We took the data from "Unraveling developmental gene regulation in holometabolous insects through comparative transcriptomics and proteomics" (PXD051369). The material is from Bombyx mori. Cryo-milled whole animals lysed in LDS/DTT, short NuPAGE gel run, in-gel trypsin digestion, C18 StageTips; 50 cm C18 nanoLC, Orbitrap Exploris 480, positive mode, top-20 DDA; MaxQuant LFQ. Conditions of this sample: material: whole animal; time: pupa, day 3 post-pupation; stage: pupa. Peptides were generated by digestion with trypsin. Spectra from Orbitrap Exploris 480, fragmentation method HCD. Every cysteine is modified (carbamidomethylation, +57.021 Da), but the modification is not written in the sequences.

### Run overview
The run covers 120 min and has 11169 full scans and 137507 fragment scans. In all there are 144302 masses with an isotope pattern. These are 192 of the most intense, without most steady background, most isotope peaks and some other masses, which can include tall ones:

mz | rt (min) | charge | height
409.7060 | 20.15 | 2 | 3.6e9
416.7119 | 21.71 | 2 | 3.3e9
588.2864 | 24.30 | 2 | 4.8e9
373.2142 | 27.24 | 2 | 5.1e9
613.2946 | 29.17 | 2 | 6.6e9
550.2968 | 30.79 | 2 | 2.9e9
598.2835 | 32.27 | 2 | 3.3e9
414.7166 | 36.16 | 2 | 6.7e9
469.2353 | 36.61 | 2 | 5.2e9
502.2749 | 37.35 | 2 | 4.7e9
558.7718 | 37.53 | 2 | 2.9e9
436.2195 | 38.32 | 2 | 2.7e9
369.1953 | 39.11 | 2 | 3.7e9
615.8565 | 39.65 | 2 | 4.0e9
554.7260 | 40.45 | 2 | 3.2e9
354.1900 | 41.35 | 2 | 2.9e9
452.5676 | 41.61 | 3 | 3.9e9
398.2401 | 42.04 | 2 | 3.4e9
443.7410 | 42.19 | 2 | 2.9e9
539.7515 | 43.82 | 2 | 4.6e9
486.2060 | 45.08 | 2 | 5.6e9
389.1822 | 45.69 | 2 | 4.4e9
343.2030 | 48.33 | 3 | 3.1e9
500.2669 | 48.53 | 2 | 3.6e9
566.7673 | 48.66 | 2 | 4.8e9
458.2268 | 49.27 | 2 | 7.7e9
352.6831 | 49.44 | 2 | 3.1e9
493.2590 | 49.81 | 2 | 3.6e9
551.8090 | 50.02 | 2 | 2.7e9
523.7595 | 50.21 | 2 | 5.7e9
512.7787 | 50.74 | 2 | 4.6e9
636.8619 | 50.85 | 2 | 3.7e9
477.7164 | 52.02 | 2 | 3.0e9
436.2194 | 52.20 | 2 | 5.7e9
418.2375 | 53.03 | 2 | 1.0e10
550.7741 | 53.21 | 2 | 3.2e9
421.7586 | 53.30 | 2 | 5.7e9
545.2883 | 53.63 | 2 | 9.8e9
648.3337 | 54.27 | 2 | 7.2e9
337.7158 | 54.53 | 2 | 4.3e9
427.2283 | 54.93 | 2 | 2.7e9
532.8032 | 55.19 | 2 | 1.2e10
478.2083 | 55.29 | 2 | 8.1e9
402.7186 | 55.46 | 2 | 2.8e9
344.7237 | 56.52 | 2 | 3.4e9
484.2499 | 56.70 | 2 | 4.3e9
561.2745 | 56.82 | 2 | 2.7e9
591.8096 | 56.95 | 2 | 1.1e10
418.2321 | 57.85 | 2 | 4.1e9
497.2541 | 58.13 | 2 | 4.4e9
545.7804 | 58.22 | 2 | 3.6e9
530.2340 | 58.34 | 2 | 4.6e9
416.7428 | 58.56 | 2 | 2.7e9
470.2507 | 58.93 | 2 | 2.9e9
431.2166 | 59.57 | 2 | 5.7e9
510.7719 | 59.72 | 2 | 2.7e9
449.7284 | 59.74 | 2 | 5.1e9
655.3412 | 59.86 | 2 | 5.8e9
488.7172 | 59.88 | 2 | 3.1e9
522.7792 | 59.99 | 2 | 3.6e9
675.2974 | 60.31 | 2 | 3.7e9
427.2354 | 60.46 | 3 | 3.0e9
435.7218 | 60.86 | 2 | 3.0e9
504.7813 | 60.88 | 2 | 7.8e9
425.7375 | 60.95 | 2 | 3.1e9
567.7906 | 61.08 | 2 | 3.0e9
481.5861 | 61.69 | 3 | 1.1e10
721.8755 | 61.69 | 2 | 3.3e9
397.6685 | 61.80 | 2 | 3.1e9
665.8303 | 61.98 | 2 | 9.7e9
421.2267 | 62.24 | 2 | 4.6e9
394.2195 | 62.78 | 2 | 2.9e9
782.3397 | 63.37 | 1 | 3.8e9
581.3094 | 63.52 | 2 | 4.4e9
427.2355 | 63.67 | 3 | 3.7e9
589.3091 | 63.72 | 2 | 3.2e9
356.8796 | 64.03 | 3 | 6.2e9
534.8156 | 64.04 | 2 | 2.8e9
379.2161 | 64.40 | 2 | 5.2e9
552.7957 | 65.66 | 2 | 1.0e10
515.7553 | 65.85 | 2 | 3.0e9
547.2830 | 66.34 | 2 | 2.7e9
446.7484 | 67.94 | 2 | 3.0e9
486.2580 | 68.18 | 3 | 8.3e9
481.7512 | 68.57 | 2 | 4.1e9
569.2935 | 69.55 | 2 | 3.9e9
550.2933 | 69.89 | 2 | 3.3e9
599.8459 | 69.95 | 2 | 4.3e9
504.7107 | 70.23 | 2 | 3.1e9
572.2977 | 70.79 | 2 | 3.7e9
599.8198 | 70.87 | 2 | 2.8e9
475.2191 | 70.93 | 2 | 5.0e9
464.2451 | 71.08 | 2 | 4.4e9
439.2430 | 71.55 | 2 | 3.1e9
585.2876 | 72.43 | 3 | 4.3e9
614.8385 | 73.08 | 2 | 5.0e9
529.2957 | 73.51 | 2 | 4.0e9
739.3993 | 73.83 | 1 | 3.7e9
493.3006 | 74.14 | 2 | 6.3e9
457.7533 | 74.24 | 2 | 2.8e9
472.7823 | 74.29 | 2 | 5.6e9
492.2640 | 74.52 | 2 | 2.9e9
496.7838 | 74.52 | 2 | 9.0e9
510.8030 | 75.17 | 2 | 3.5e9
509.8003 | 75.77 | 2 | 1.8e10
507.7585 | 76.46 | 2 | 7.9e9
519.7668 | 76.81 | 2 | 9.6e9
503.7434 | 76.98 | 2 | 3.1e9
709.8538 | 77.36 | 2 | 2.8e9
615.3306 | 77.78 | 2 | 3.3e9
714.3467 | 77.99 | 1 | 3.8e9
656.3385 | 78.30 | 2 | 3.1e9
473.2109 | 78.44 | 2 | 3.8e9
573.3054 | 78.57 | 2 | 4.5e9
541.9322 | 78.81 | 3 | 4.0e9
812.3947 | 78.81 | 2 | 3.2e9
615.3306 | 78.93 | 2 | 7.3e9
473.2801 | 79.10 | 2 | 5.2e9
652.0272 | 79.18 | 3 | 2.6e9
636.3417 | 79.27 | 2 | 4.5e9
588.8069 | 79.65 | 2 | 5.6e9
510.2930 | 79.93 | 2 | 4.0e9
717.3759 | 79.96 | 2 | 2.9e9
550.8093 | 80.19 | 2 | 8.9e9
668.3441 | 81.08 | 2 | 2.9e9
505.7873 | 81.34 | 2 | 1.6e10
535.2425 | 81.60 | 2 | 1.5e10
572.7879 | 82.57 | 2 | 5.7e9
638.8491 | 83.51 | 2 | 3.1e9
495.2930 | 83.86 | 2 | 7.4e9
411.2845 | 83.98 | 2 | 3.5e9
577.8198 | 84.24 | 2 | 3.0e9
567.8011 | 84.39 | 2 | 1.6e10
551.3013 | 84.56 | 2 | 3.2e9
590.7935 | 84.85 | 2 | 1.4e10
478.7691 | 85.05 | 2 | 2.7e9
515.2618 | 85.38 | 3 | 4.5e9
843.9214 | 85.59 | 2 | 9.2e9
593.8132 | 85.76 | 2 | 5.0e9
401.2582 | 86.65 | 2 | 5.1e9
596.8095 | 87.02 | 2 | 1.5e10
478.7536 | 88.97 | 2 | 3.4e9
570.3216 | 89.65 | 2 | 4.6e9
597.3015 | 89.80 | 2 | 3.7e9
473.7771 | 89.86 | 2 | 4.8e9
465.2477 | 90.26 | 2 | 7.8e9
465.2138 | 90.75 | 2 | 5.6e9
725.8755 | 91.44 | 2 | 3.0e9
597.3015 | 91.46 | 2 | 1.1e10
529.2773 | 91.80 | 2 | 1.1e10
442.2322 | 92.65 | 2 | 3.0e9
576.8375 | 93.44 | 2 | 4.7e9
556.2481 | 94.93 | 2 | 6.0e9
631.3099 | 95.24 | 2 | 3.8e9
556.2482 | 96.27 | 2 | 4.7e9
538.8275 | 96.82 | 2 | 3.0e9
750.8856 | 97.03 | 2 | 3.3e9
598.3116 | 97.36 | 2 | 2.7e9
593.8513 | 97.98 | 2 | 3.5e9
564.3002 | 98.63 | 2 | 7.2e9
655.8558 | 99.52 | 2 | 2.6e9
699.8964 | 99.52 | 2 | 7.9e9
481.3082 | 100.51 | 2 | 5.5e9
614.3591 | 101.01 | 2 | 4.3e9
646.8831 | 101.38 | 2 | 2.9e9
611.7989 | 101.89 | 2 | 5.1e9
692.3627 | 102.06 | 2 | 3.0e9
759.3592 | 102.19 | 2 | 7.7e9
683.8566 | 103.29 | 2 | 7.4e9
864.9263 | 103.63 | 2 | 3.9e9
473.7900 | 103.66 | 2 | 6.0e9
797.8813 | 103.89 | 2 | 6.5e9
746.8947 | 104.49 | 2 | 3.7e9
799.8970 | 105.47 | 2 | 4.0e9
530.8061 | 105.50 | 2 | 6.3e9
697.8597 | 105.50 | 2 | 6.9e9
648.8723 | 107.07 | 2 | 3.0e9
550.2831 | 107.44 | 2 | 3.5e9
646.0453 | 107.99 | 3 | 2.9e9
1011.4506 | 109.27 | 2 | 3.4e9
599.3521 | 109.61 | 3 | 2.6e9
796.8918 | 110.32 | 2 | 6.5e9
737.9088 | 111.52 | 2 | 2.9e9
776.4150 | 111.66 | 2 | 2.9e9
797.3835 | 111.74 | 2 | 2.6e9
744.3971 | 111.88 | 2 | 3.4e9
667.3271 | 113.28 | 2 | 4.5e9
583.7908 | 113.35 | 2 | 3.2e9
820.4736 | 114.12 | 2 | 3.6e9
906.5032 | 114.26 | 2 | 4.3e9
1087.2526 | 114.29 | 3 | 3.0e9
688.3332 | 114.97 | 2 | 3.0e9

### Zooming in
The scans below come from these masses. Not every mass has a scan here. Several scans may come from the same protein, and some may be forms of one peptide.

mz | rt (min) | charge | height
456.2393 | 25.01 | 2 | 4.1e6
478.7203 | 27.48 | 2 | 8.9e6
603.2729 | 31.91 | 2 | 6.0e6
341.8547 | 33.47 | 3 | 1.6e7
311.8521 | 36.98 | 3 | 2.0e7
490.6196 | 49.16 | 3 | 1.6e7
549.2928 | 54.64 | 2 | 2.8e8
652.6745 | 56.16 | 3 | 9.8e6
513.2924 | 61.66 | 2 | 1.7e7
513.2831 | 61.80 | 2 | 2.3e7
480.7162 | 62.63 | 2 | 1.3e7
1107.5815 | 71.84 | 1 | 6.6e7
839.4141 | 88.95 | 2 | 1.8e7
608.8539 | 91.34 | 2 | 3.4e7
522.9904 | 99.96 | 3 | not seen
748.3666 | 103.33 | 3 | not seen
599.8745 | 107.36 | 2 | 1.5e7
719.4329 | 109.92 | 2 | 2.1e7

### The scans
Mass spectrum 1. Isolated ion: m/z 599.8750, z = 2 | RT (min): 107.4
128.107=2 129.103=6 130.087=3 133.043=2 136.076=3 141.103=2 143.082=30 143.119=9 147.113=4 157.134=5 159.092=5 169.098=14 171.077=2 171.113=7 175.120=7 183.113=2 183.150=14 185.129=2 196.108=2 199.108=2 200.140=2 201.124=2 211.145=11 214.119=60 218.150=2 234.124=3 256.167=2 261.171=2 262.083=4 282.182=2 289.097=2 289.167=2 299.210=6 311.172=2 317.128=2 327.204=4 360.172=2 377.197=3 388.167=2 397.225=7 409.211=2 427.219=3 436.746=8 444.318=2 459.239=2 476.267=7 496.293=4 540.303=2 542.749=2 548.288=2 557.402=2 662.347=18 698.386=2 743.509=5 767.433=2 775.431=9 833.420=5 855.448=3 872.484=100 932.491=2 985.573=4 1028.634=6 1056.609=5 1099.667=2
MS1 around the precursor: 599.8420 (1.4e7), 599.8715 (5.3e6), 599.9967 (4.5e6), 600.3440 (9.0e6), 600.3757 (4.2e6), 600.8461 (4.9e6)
Sequence: VAN[Deamidated]GLSVLLLAK
P(correct): 90%
Alternative assignments: n/a
Protein: Tudor domain-containing protein 7 (A0A8R2C856)
Peak assignments:
143.12 → a2+
171.11 → b2+
129.10 → y1-H2O+
1028.63 → y10+
743.51 → y7+
147.11 → y1+
130.09 → y1-NH3+
557.40 → y5+
218.15 → y2+
1099.67 → y11+
201.12 → y2-NH3+
200.14 → y2-H2O+
444.32 → y4+

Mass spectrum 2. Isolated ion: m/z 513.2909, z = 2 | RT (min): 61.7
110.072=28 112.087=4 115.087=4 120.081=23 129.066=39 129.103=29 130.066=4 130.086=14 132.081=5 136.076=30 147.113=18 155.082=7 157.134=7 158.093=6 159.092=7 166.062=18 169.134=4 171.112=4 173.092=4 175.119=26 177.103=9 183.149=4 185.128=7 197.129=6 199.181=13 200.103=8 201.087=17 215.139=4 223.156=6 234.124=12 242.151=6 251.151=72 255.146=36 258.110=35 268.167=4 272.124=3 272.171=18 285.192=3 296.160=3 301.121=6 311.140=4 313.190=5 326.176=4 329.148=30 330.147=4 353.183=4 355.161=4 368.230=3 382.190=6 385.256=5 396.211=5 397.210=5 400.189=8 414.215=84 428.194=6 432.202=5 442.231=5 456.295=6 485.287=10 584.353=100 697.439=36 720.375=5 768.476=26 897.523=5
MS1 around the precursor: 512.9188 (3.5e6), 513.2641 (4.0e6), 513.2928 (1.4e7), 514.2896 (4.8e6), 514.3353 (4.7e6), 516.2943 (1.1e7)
Sequence: GAEAIAGALPR
P(correct): 99%
Alternative assignments: n/a
Protein: Ran-GTPase activating protein 1 C-terminal domain-containing protein (A0A8R1WH66)
Peak assignments:
584.35 → y6+
129.07 → b2+
697.44 → y7+
255.15 → y2-NH3+
258.11 → b3+
329.15 → b4+
768.48 → y8+
175.12 → y1+
272.17 → y2+
201.09 → int(AE)
200.10 → int(AGA)
157.13 → int(AI-CO)
185.13 → int(AI)
456.30 → y4+
242.15 → int(IAG)
158.09 → y1-NH3+
897.52 → y9+
442.23 → b5+
385.26 → y3+
313.19 → int(AIAG)
112.09 → Imm-R-NH3
311.14 → b4-H2O+
173.09 → int(AE-CO)
272.12 → int(AEA)
368.23 → y3-NH3+

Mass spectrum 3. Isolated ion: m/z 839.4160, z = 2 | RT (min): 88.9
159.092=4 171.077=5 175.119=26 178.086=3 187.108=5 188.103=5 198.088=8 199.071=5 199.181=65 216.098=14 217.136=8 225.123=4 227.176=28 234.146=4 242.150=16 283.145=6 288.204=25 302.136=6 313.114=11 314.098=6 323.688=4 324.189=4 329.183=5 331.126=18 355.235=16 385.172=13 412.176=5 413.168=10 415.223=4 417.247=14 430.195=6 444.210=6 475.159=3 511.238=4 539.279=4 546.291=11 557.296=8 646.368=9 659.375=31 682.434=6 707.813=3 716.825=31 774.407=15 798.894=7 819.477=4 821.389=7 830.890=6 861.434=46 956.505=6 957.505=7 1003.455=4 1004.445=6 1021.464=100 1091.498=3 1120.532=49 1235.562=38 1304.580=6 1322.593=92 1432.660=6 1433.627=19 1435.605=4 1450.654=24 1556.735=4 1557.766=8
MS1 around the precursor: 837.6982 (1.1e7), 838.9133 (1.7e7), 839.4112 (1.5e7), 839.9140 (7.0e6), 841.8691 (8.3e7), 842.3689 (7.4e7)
Sequence: LLQSDVCSDLEELR at M+1
P(correct): 99%
Alternative assignments: n/a
Protein: Ran-GTPase activating protein 1 C-terminal domain-containing protein (A0A8R1WH66)
Peak assignments:
1021.46 → y8+
1322.59 → y11+
199.18 → a2+
1120.53 → y9+
861.43 → y7+
1235.56 → y10+
659.38 → y5+
716.83 → y12-H2O++
227.18 → b2+
175.12 → y1+
288.20 → y2+
1450.65 → y12+
1433.63 → y12-NH3+
331.13 → int(QSD)
355.24 → b3+
242.15 → int(LQ)
774.41 → y6+
417.25 → y3+
216.10 → int(QS)
313.11 → int(QSD-H2O)
546.29 → y4+
198.09 → int(QS-H2O)
557.30 → b5+
430.20 → int(QSDV)
302.14 → int(SDV)
1304.58 → y11-H2O+
1004.45 → y8-NH3+
444.21 → int(LQSD)
188.10 → int(QS-CO)
329.18 → int(LQS)
1003.46 → y8-H2O+
539.28 → b5-H2O+
511.24 → y8++

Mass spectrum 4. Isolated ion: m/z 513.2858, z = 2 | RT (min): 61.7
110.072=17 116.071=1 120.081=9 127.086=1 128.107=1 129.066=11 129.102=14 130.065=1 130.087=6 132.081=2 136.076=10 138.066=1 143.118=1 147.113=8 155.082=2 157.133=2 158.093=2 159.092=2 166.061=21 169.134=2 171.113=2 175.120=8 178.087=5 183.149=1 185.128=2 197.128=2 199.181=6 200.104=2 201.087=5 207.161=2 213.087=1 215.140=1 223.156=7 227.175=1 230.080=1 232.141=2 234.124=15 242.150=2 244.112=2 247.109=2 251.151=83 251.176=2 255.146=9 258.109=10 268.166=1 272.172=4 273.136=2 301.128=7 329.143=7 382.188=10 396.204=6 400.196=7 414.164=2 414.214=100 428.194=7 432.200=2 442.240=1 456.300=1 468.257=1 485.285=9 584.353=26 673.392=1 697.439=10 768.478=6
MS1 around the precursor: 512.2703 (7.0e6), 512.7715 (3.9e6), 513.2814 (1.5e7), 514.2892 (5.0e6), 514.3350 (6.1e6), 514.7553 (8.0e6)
The same precursor as scan 2 and at about the same time. Recurring here: scan 2's b2+, b3+, b4+, y1+, y2+, y6+, y7+ and y8+.
Sequence: GAEAIAGALPR
P(correct): 90%
Alternative assignments: n/a
Protein: Ran-GTPase activating protein 1 C-terminal domain-containing protein (A0A8R1WH66)
Peak assignments:
584.35 → y6+
129.07 → b2+
258.11 → b3+
697.44 → y7+
255.15 → y2-NH3+
175.12 → y1+
329.14 → b4+
768.48 → y8+
272.17 → y2+
158.09 → y1-NH3+

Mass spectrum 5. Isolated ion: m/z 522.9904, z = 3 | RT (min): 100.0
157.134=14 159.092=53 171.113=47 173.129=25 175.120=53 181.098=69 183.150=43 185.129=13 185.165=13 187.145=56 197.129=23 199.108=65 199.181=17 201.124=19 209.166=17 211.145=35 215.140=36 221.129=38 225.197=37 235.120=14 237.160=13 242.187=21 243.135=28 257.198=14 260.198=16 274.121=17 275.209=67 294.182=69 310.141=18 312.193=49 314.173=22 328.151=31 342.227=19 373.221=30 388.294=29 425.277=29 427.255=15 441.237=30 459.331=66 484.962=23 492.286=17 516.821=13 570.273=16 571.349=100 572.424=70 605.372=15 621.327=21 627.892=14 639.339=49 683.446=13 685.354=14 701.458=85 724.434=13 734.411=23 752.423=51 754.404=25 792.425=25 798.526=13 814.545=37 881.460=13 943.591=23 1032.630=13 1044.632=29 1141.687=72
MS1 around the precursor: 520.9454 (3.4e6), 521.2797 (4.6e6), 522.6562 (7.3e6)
Sequence: LPTLPTEIELAIKK at M+1
P(correct): 98%
Alternative assignments: n/a
Protein: Ran-GTPase activating protein 1 C-terminal domain-containing protein (A0A8R1WH66)
Peak assignments:
571.35 → y10++
701.46 → y6+
1141.69 → y10+
181.10 → int(PT-H2O)
294.18 → b3-H2O+
275.21 → y2+
459.33 → y4+
199.11 → int(PT)
187.15 → int(TL-CO)
752.42 → b7+
312.19 → b3+
639.34 → int(PTLPTE)
171.11 → int(PT-CO)
183.15 → a2+
814.55 → y7+
215.14 → int(TL)
211.15 → b2+
328.15 → int(PTE)
441.24 → int(LPTE)
425.28 → b4+
388.29 → y3+
1044.63 → y9+
243.14 → int(EI)
943.59 → y8+
197.13 → int(TL-H2O)
484.96 → y13+++
734.41 → b7-H2O+
314.17 → int(ELA)
242.19 → int(IK)
342.23 → y6-H2O++
310.14 → int(PTE-H2O)
605.37 → b6-H2O+
427.26 → int(IELA)
257.20 → y2-H2O+
627.89 → y11++
157.13 → int(LA-CO)
185.13 → int(LA)
683.45 → y6-H2O+

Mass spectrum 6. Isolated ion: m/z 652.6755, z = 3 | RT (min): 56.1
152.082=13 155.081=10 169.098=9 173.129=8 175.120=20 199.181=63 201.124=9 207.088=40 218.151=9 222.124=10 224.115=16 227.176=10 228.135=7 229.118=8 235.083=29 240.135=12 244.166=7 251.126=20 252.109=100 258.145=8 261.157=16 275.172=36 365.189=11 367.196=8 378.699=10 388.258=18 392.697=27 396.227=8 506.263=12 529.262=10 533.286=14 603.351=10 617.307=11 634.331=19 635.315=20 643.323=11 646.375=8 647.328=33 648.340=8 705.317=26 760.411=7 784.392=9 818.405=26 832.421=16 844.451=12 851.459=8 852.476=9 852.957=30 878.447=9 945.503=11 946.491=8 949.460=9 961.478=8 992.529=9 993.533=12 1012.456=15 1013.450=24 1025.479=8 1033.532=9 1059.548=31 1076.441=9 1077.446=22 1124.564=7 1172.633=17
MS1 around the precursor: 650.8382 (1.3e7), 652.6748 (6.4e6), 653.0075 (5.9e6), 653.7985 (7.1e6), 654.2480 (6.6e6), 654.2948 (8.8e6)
Sequence: HNPALNHLNLNDNTIGAK
P(correct): 99%
Alternative assignments: n/a
Protein: Ran-GTPase activating protein 1 C-terminal domain-containing protein (A0A8R1WH66)
Peak assignments:
252.11 → b2+
275.17 → y3+
647.33 → b6+
1059.55 → y10+
852.96 → y16++
235.08 → b2-NH3+
392.70 → b7++
388.26 → y4+
1172.63 → y11+
832.42 → y8+
224.12 → a2+
533.29 → b5+
506.26 → b9++
844.45 → y16-NH3++
945.50 → y9+
603.35 → y6+
218.15 → y2+
201.12 → y2-NH3+
784.39 → b7+
169.10 → int(PA)
396.23 → int(NPAL)
646.38 → int(PALNHL)
258.15 → y3-NH3+
228.14 → int(LN)

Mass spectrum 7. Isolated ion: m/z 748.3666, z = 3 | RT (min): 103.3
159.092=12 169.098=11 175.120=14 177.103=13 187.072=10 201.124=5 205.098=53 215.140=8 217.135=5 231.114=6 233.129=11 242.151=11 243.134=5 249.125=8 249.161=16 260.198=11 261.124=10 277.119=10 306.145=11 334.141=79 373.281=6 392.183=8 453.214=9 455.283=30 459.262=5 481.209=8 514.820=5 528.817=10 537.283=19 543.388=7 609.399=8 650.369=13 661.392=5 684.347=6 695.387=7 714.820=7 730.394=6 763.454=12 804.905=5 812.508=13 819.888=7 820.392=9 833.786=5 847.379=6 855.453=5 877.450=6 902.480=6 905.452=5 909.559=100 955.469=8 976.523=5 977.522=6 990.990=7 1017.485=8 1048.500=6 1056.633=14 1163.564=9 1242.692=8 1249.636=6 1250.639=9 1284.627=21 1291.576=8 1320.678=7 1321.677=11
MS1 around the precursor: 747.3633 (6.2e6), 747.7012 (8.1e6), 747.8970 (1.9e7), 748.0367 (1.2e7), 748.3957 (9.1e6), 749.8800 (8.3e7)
Sequence: LYDVLPLHQDWAVEDCIR at M+1
P(correct): 55%
Alternative assignments: n/a
Protein: Tudor domain-containing protein 7 (A0A8R2C856), if the peptide is right
Peak assignments:
249.16 → a2+
175.12 → y1+
159.09 → Imm-W
820.39 → y13++ iso1
392.18 → b3+
1291.58 → y10+
819.89 → y13++
714.82 → y11++
1048.50 → y8+

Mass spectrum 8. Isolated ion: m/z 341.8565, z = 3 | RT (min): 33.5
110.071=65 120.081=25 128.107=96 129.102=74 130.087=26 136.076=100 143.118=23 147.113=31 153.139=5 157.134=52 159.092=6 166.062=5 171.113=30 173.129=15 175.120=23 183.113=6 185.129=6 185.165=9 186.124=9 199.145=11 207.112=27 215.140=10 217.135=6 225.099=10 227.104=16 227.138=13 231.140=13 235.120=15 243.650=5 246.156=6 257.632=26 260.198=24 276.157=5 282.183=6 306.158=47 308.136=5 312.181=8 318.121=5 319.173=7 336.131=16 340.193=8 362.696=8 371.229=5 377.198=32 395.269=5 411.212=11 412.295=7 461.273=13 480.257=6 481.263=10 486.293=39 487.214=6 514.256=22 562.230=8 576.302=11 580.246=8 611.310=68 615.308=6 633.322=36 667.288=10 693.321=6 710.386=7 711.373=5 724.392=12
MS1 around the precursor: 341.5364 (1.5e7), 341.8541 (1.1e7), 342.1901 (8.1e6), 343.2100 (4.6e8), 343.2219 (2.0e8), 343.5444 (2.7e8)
Sequence: ALESHPELK
P(correct): 90%
Alternative assignments: n/a
Protein: Ran-GTPase activating protein 1 C-terminal domain-containing protein (A0A8R1WH66)
Peak assignments:
129.10 → y1-H2O+
110.07 → Imm-H
157.13 → a2+
486.29 → y4+
147.11 → y1+
130.09 → y1-NH3+
260.20 → y2+
411.21 → y7-H2O++
312.18 → y5++
710.39 → y6+
185.13 → b2+
243.65 → y4++
371.23 → y3-H2O+
Likely co-fragmented peptide: KAVLPHMAR/3 at m/z 341.54, with y1+ 175.12, y2+ 246.16, y3+ 377.20, b4+ 412.30, y4+ 514.26, y5+ 611.31, y6+ 724.39

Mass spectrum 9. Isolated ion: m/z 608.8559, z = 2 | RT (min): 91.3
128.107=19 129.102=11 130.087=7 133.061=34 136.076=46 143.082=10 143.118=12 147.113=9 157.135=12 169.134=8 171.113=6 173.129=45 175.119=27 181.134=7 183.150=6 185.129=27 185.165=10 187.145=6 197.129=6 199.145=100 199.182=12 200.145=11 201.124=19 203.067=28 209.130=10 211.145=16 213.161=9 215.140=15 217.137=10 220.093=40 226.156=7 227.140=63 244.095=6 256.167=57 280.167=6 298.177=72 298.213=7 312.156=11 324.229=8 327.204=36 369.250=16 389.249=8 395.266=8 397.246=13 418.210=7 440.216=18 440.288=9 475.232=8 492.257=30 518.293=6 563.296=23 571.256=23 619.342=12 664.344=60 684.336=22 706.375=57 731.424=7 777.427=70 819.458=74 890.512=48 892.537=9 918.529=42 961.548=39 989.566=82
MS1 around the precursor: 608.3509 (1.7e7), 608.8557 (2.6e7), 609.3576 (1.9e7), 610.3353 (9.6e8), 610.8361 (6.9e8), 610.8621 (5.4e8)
Sequence: AALALLTAGPYR
P(correct): 99%
Alternative assignments: n/a
Protein: Tudor domain-containing protein 7 (A0A8R2C856)
Peak assignments:
777.43 → y7+
664.34 → y6+
256.17 → b3+
890.51 → y8+
136.08 → Imm-Y
961.55 → y9+
327.20 → b4+
492.26 → y4+
175.12 → y1+
563.30 → y5+
369.25 → int(ALAL)
143.08 → b2+
440.29 → b5+
475.23 → y4-NH3+
418.21 → y3-NH3+
298.21 → int(LAL)

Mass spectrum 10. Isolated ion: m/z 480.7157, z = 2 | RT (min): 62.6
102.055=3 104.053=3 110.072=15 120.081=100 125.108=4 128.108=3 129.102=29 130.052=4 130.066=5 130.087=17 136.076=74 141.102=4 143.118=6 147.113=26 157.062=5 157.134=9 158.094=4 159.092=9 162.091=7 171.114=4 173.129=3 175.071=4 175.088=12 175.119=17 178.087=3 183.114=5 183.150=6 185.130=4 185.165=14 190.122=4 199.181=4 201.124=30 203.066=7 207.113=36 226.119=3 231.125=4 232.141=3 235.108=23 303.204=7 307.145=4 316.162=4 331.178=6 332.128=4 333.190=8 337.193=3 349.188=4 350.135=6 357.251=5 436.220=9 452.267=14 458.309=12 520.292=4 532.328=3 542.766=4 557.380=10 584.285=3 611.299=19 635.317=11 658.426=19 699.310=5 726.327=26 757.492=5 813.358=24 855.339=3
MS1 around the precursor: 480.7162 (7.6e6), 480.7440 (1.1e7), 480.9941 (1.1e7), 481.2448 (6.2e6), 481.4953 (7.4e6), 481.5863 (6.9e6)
Sequence: FSDMFTGR
P(correct): 99%
Alternative assignments: n/a
Protein: Ran-GTPase activating protein 1 C-terminal domain-containing protein (A0A8R1WH66)
Peak assignments:
120.08 → Imm-F
207.11 → a2+
726.33 → y6+
813.36 → y7+
235.11 → b2+
611.30 → y5+
175.12 → y1+
333.19 → y3+
350.14 → b3+
158.09 → y1-NH3+
316.16 → y3-NH3+
332.13 → b3-H2O+
232.14 → y2+
104.05 → Imm-M
Likely co-fragmented peptide: SDVTVALVR/2 at m/z 480.28, with b2+ 203.07, y4+ 458.31, y5+ 557.38, y6+ 658.43, y7+ 757.49

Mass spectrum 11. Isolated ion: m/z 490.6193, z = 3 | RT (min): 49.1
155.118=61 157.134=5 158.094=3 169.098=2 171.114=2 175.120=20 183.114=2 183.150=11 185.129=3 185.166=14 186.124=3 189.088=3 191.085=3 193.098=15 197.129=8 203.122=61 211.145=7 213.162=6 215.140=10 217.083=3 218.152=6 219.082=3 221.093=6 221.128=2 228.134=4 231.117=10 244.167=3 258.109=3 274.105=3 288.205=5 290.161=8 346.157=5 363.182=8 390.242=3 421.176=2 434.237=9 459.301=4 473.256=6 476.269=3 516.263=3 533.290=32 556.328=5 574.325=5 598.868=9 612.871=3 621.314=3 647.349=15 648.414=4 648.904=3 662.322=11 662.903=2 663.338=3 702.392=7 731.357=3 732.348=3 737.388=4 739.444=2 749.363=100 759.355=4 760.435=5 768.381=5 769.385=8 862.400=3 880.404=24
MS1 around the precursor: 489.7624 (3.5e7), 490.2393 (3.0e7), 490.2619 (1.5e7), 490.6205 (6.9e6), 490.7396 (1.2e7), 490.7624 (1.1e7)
Sequence: IVLAGNSLGNAANKK
P(correct): 60%
Alternative assignments: n/a
Protein: Ran-GTPase activating protein 1 C-terminal domain-containing protein (A0A8R1WH66), if the peptide is right
Peak assignments:
185.17 → a2+
702.39 → y7+
213.16 → b2+
Likely co-fragmented peptide: VMSEGLGMR/2 at m/z 490.24, with y1+ 175.12, b2+ 231.12, y3+ 363.18, y4+ 476.27, y5+ 533.29, y7+ 749.36, y8+ 880.40

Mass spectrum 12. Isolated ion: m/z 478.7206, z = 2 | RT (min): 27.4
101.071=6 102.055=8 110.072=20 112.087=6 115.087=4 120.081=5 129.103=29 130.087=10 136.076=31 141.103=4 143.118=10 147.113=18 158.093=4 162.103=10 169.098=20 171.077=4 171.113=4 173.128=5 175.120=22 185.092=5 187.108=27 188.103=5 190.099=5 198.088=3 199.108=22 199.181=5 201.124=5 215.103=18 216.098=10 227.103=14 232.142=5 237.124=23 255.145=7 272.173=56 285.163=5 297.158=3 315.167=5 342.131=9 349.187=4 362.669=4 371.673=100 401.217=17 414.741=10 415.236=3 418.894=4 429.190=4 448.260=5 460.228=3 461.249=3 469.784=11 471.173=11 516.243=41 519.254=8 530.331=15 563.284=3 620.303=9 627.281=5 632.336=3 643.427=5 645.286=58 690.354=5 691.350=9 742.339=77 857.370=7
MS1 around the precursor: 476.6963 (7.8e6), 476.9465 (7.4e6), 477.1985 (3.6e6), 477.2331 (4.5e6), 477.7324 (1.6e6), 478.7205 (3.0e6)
Sequence: VDPEDEPR
P(correct): 99%
Alternative assignments: n/a
Protein: PDZ domain-containing protein (A0A8R2G8J4)
Peak assignments:
371.67 → y6++
742.34 → y6+
645.29 → y5+
272.17 → y2+
516.24 → y4+
187.11 → a2+
175.12 → y1+
199.11 → int(PE-CO)
215.10 → b2+
401.22 → y3+
227.10 → int(PE)
471.17 → int(PEDE)
342.13 → int(DPE)
102.06 → Imm-E
857.37 → y7+
255.15 → y2-NH3+
112.09 → Imm-R-NH3
627.28 → y5-H2O+
429.19 → y7++
362.67 → y6-H2O++
158.09 → y1-NH3+

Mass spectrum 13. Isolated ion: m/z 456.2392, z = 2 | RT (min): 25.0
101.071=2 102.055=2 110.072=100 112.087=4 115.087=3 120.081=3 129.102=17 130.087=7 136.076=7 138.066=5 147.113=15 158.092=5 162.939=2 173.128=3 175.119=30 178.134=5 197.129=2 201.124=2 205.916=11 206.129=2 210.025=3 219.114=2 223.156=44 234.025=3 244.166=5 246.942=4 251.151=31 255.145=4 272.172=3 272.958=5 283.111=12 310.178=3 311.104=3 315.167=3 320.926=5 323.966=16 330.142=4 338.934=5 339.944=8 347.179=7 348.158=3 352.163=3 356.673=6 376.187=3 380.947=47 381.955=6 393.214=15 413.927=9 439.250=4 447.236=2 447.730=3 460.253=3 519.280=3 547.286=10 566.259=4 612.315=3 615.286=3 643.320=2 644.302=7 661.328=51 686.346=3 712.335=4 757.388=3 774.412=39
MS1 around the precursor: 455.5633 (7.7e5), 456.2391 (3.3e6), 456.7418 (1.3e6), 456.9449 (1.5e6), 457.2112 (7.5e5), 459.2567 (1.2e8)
Sequence: HLNSLGDR
P(correct): 99%
Alternative assignments: n/a
Protein: Ran-GTPase activating protein 1 C-terminal domain-containing protein (A0A8R1WH66)
Peak assignments:
110.07 → Imm-H
661.33 → y6+
223.16 → a2+
774.41 → y7+
251.15 → b2+
175.12 → y1+
547.29 → y5+
644.30 → y6-NH3+
158.09 → y1-NH3+
330.14 → y3-NH3+
112.09 → Imm-R-NH3
447.73 → precursor-NH3++
757.39 → y7-NH3+
173.13 → int(SL-CO)
460.25 → y4+
315.17 → int(LNS)
201.12 → int(SL)
643.32 → y6-H2O+
447.24 → precursor-H2O++

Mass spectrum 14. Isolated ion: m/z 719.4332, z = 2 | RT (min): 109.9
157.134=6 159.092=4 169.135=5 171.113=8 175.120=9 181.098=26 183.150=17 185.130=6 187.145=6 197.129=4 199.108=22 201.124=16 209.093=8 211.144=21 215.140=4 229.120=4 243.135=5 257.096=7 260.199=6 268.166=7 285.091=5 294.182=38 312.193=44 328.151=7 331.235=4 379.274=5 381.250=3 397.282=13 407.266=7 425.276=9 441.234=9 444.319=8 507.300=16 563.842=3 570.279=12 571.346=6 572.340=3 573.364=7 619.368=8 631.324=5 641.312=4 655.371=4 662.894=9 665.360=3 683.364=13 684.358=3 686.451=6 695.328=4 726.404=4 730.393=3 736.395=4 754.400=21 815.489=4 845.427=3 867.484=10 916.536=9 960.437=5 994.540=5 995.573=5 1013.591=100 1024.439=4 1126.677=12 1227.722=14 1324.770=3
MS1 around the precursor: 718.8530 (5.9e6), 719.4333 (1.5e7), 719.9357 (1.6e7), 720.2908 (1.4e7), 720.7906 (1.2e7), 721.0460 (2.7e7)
Sequence: LPTLPTEIELAIK
P(correct): 99%
Alternative assignments: n/a
Protein: Ran-GTPase activating protein 1 C-terminal domain-containing protein (A0A8R1WH66)
Peak assignments:
1013.59 → y9+
312.19 → b3+
294.18 → b3-H2O+
181.10 → int(PT-H2O)
199.11 → int(PT)
211.14 → b2+
183.15 → a2+
507.30 → y9++
1227.72 → y11+
397.28 → a4+
683.36 → int(PTEIEL)
570.28 → int(PTEIE)
1126.68 → y10+
662.89 → y12++
916.54 → y8+
425.28 → b4+
441.23 → int(LPTE)
444.32 → y4+
171.11 → int(PT-CO)
407.27 → b4-H2O+
573.36 → y5+
328.15 → int(PTE)
157.13 → int(LA-CO)
187.15 → int(TL-CO)
686.45 → y6+
260.20 → y2+
185.13 → int(LA)
995.57 → y9-H2O+
994.54 → b9+
243.14 → int(EI)
331.24 → y3+
815.49 → y7+
215.14 → int(TL)
197.13 → int(TL-H2O)
1324.77 → y12+
563.84 → y10++

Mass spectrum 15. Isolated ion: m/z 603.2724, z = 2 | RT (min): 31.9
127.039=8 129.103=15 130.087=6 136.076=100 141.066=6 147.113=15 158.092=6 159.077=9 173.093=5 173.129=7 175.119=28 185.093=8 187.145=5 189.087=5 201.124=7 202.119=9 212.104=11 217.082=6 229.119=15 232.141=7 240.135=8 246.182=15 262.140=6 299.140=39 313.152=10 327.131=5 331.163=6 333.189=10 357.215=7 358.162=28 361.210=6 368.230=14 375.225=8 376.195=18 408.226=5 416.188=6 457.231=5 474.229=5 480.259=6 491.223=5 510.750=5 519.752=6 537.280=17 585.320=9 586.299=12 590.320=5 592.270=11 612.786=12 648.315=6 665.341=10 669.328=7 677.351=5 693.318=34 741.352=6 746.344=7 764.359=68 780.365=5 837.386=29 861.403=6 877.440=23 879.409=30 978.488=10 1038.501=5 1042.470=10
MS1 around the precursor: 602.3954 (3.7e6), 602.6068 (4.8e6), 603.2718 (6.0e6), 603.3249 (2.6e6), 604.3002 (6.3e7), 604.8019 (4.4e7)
Sequence: YYDSSGTAVDK
P(correct): 99%
Alternative assignments: n/a
Protein: Tudor domain-containing protein 7 (A0A8R2C856)
Peak assignments:
136.08 → Imm-Y
299.14 → a2+
879.41 → y9+
147.11 → y1+
129.10 → y1-H2O+
1042.47 → y10+
130.09 → y1-NH3+
262.14 → y2+
861.40 → y9-H2O+
361.21 → y3+
677.35 → y7+
327.13 → b2+
590.32 → y6+

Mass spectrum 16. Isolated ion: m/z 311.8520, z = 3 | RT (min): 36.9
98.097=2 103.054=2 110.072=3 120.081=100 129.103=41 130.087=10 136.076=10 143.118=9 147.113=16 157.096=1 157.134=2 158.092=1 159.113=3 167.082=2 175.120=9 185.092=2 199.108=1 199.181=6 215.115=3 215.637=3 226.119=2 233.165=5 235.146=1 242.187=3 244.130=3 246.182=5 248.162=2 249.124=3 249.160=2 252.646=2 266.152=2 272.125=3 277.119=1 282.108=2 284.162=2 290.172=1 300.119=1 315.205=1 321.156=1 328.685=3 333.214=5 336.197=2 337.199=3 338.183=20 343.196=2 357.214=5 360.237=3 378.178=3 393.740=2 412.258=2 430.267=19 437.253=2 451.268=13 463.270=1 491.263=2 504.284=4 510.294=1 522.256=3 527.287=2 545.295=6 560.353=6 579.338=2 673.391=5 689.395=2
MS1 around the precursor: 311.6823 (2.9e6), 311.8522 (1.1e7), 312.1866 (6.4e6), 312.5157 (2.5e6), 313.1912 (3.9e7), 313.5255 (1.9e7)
Sequence: FLKDPSVK
P(correct): 99%
Alternative assignments: n/a
Protein: Ran-GTPase activating protein 1 C-terminal domain-containing protein (A0A8R1WH66)
Peak assignments:
120.08 → Imm-F
129.10 → y1-H2O+
430.27 → y4+
147.11 → y1+
130.09 → y1-NH3+
545.30 → y5+
357.21 → int(LKD)
673.39 → y6+
246.18 → y2+
333.21 → y3+
233.17 → a2+
504.28 → b4+
337.20 → y6++
328.69 → y6-NH3++
242.19 → int(LK)
215.64 → y4++
244.13 → b4-NH3++
185.09 → int(PS)
252.65 → b4++
412.26 → y4-H2O+
266.15 → int(PSV-H2O)
282.11 → int(DPS-H2O)
527.29 → y5-H2O+
284.16 → int(PSV)
167.08 → int(PS-H2O)
393.74 → y7++
300.12 → int(DPS)
157.10 → int(PS-CO)
315.21 → y3-H2O+

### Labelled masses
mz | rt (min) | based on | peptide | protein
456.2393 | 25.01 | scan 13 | HLNSLGDR | Ran-GTPase activating protein 1 C-terminal domain-containing protein (A0A8R1WH66)
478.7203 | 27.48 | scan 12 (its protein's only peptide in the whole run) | VDPEDEPR | PDZ domain-containing protein (A0A8R2G8J4) (rests on one peptide)
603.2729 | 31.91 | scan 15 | YYDSSGTAVDK | Tudor domain-containing protein 7 (A0A8R2C856)
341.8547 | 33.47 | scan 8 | ALESHPELK | Ran-GTPase activating protein 1 C-terminal domain-containing protein (A0A8R1WH66)
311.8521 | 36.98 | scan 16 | FLKDPSVK | Ran-GTPase activating protein 1 C-terminal domain-containing protein (A0A8R1WH66)
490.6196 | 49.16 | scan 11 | IVLAGNSLGNAANKK (uncertain) | Ran-GTPase activating protein 1 C-terminal domain-containing protein (A0A8R1WH66), if the peptide is right
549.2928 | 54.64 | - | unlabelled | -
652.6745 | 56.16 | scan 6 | HNPALNHLNLNDNTIGAK | Ran-GTPase activating protein 1 C-terminal domain-containing protein (A0A8R1WH66)
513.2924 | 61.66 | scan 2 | GAEAIAGALPR | Ran-GTPase activating protein 1 C-terminal domain-containing protein (A0A8R1WH66)
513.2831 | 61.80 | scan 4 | GAEAIAGALPR | Ran-GTPase activating protein 1 C-terminal domain-containing protein (A0A8R1WH66)
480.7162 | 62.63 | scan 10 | FSDMFTGR | Ran-GTPase activating protein 1 C-terminal domain-containing protein (A0A8R1WH66)
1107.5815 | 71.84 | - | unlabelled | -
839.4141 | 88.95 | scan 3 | LLQSDVCSDLEELR at M+1 | Ran-GTPase activating protein 1 C-terminal domain-containing protein (A0A8R1WH66)
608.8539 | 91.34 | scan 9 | AALALLTAGPYR | Tudor domain-containing protein 7 (A0A8R2C856)
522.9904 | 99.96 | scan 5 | LPTLPTEIELAIKK at M+1 | Ran-GTPase activating protein 1 C-terminal domain-containing protein (A0A8R1WH66)
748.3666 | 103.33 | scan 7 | LYDVLPLHQDWAVEDCIR at M+1 (uncertain) | Tudor domain-containing protein 7 (A0A8R2C856), if the peptide is right
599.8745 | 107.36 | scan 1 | VAN[Deamidated]GLSVLLLAK | Tudor domain-containing protein 7 (A0A8R2C856)
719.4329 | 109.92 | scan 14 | LPTLPTEIELAIK | Ran-GTPase activating protein 1 C-terminal domain-containing protein (A0A8R1WH66)

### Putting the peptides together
- Scans 1, 9 and 15: 3 peptides of Tudor domain-containing protein 7 (A0A8R2C856). These scans cover residues 414-425, 493-503 and 673-684 of its 1080 residues. Scan 7 may belong here too.
- Scans 2, 3, 4, 5, 6, 8, 10, 13, 14 and 16: 9 peptides of Ran-GTPase activating protein 1 C-terminal domain-containing protein (A0A8R1WH66). These scans cover residues 72-80, 84-91, 135-148, 225-253, 419-434 and 550-563 of its 571 residues. Scan 11 may belong here too.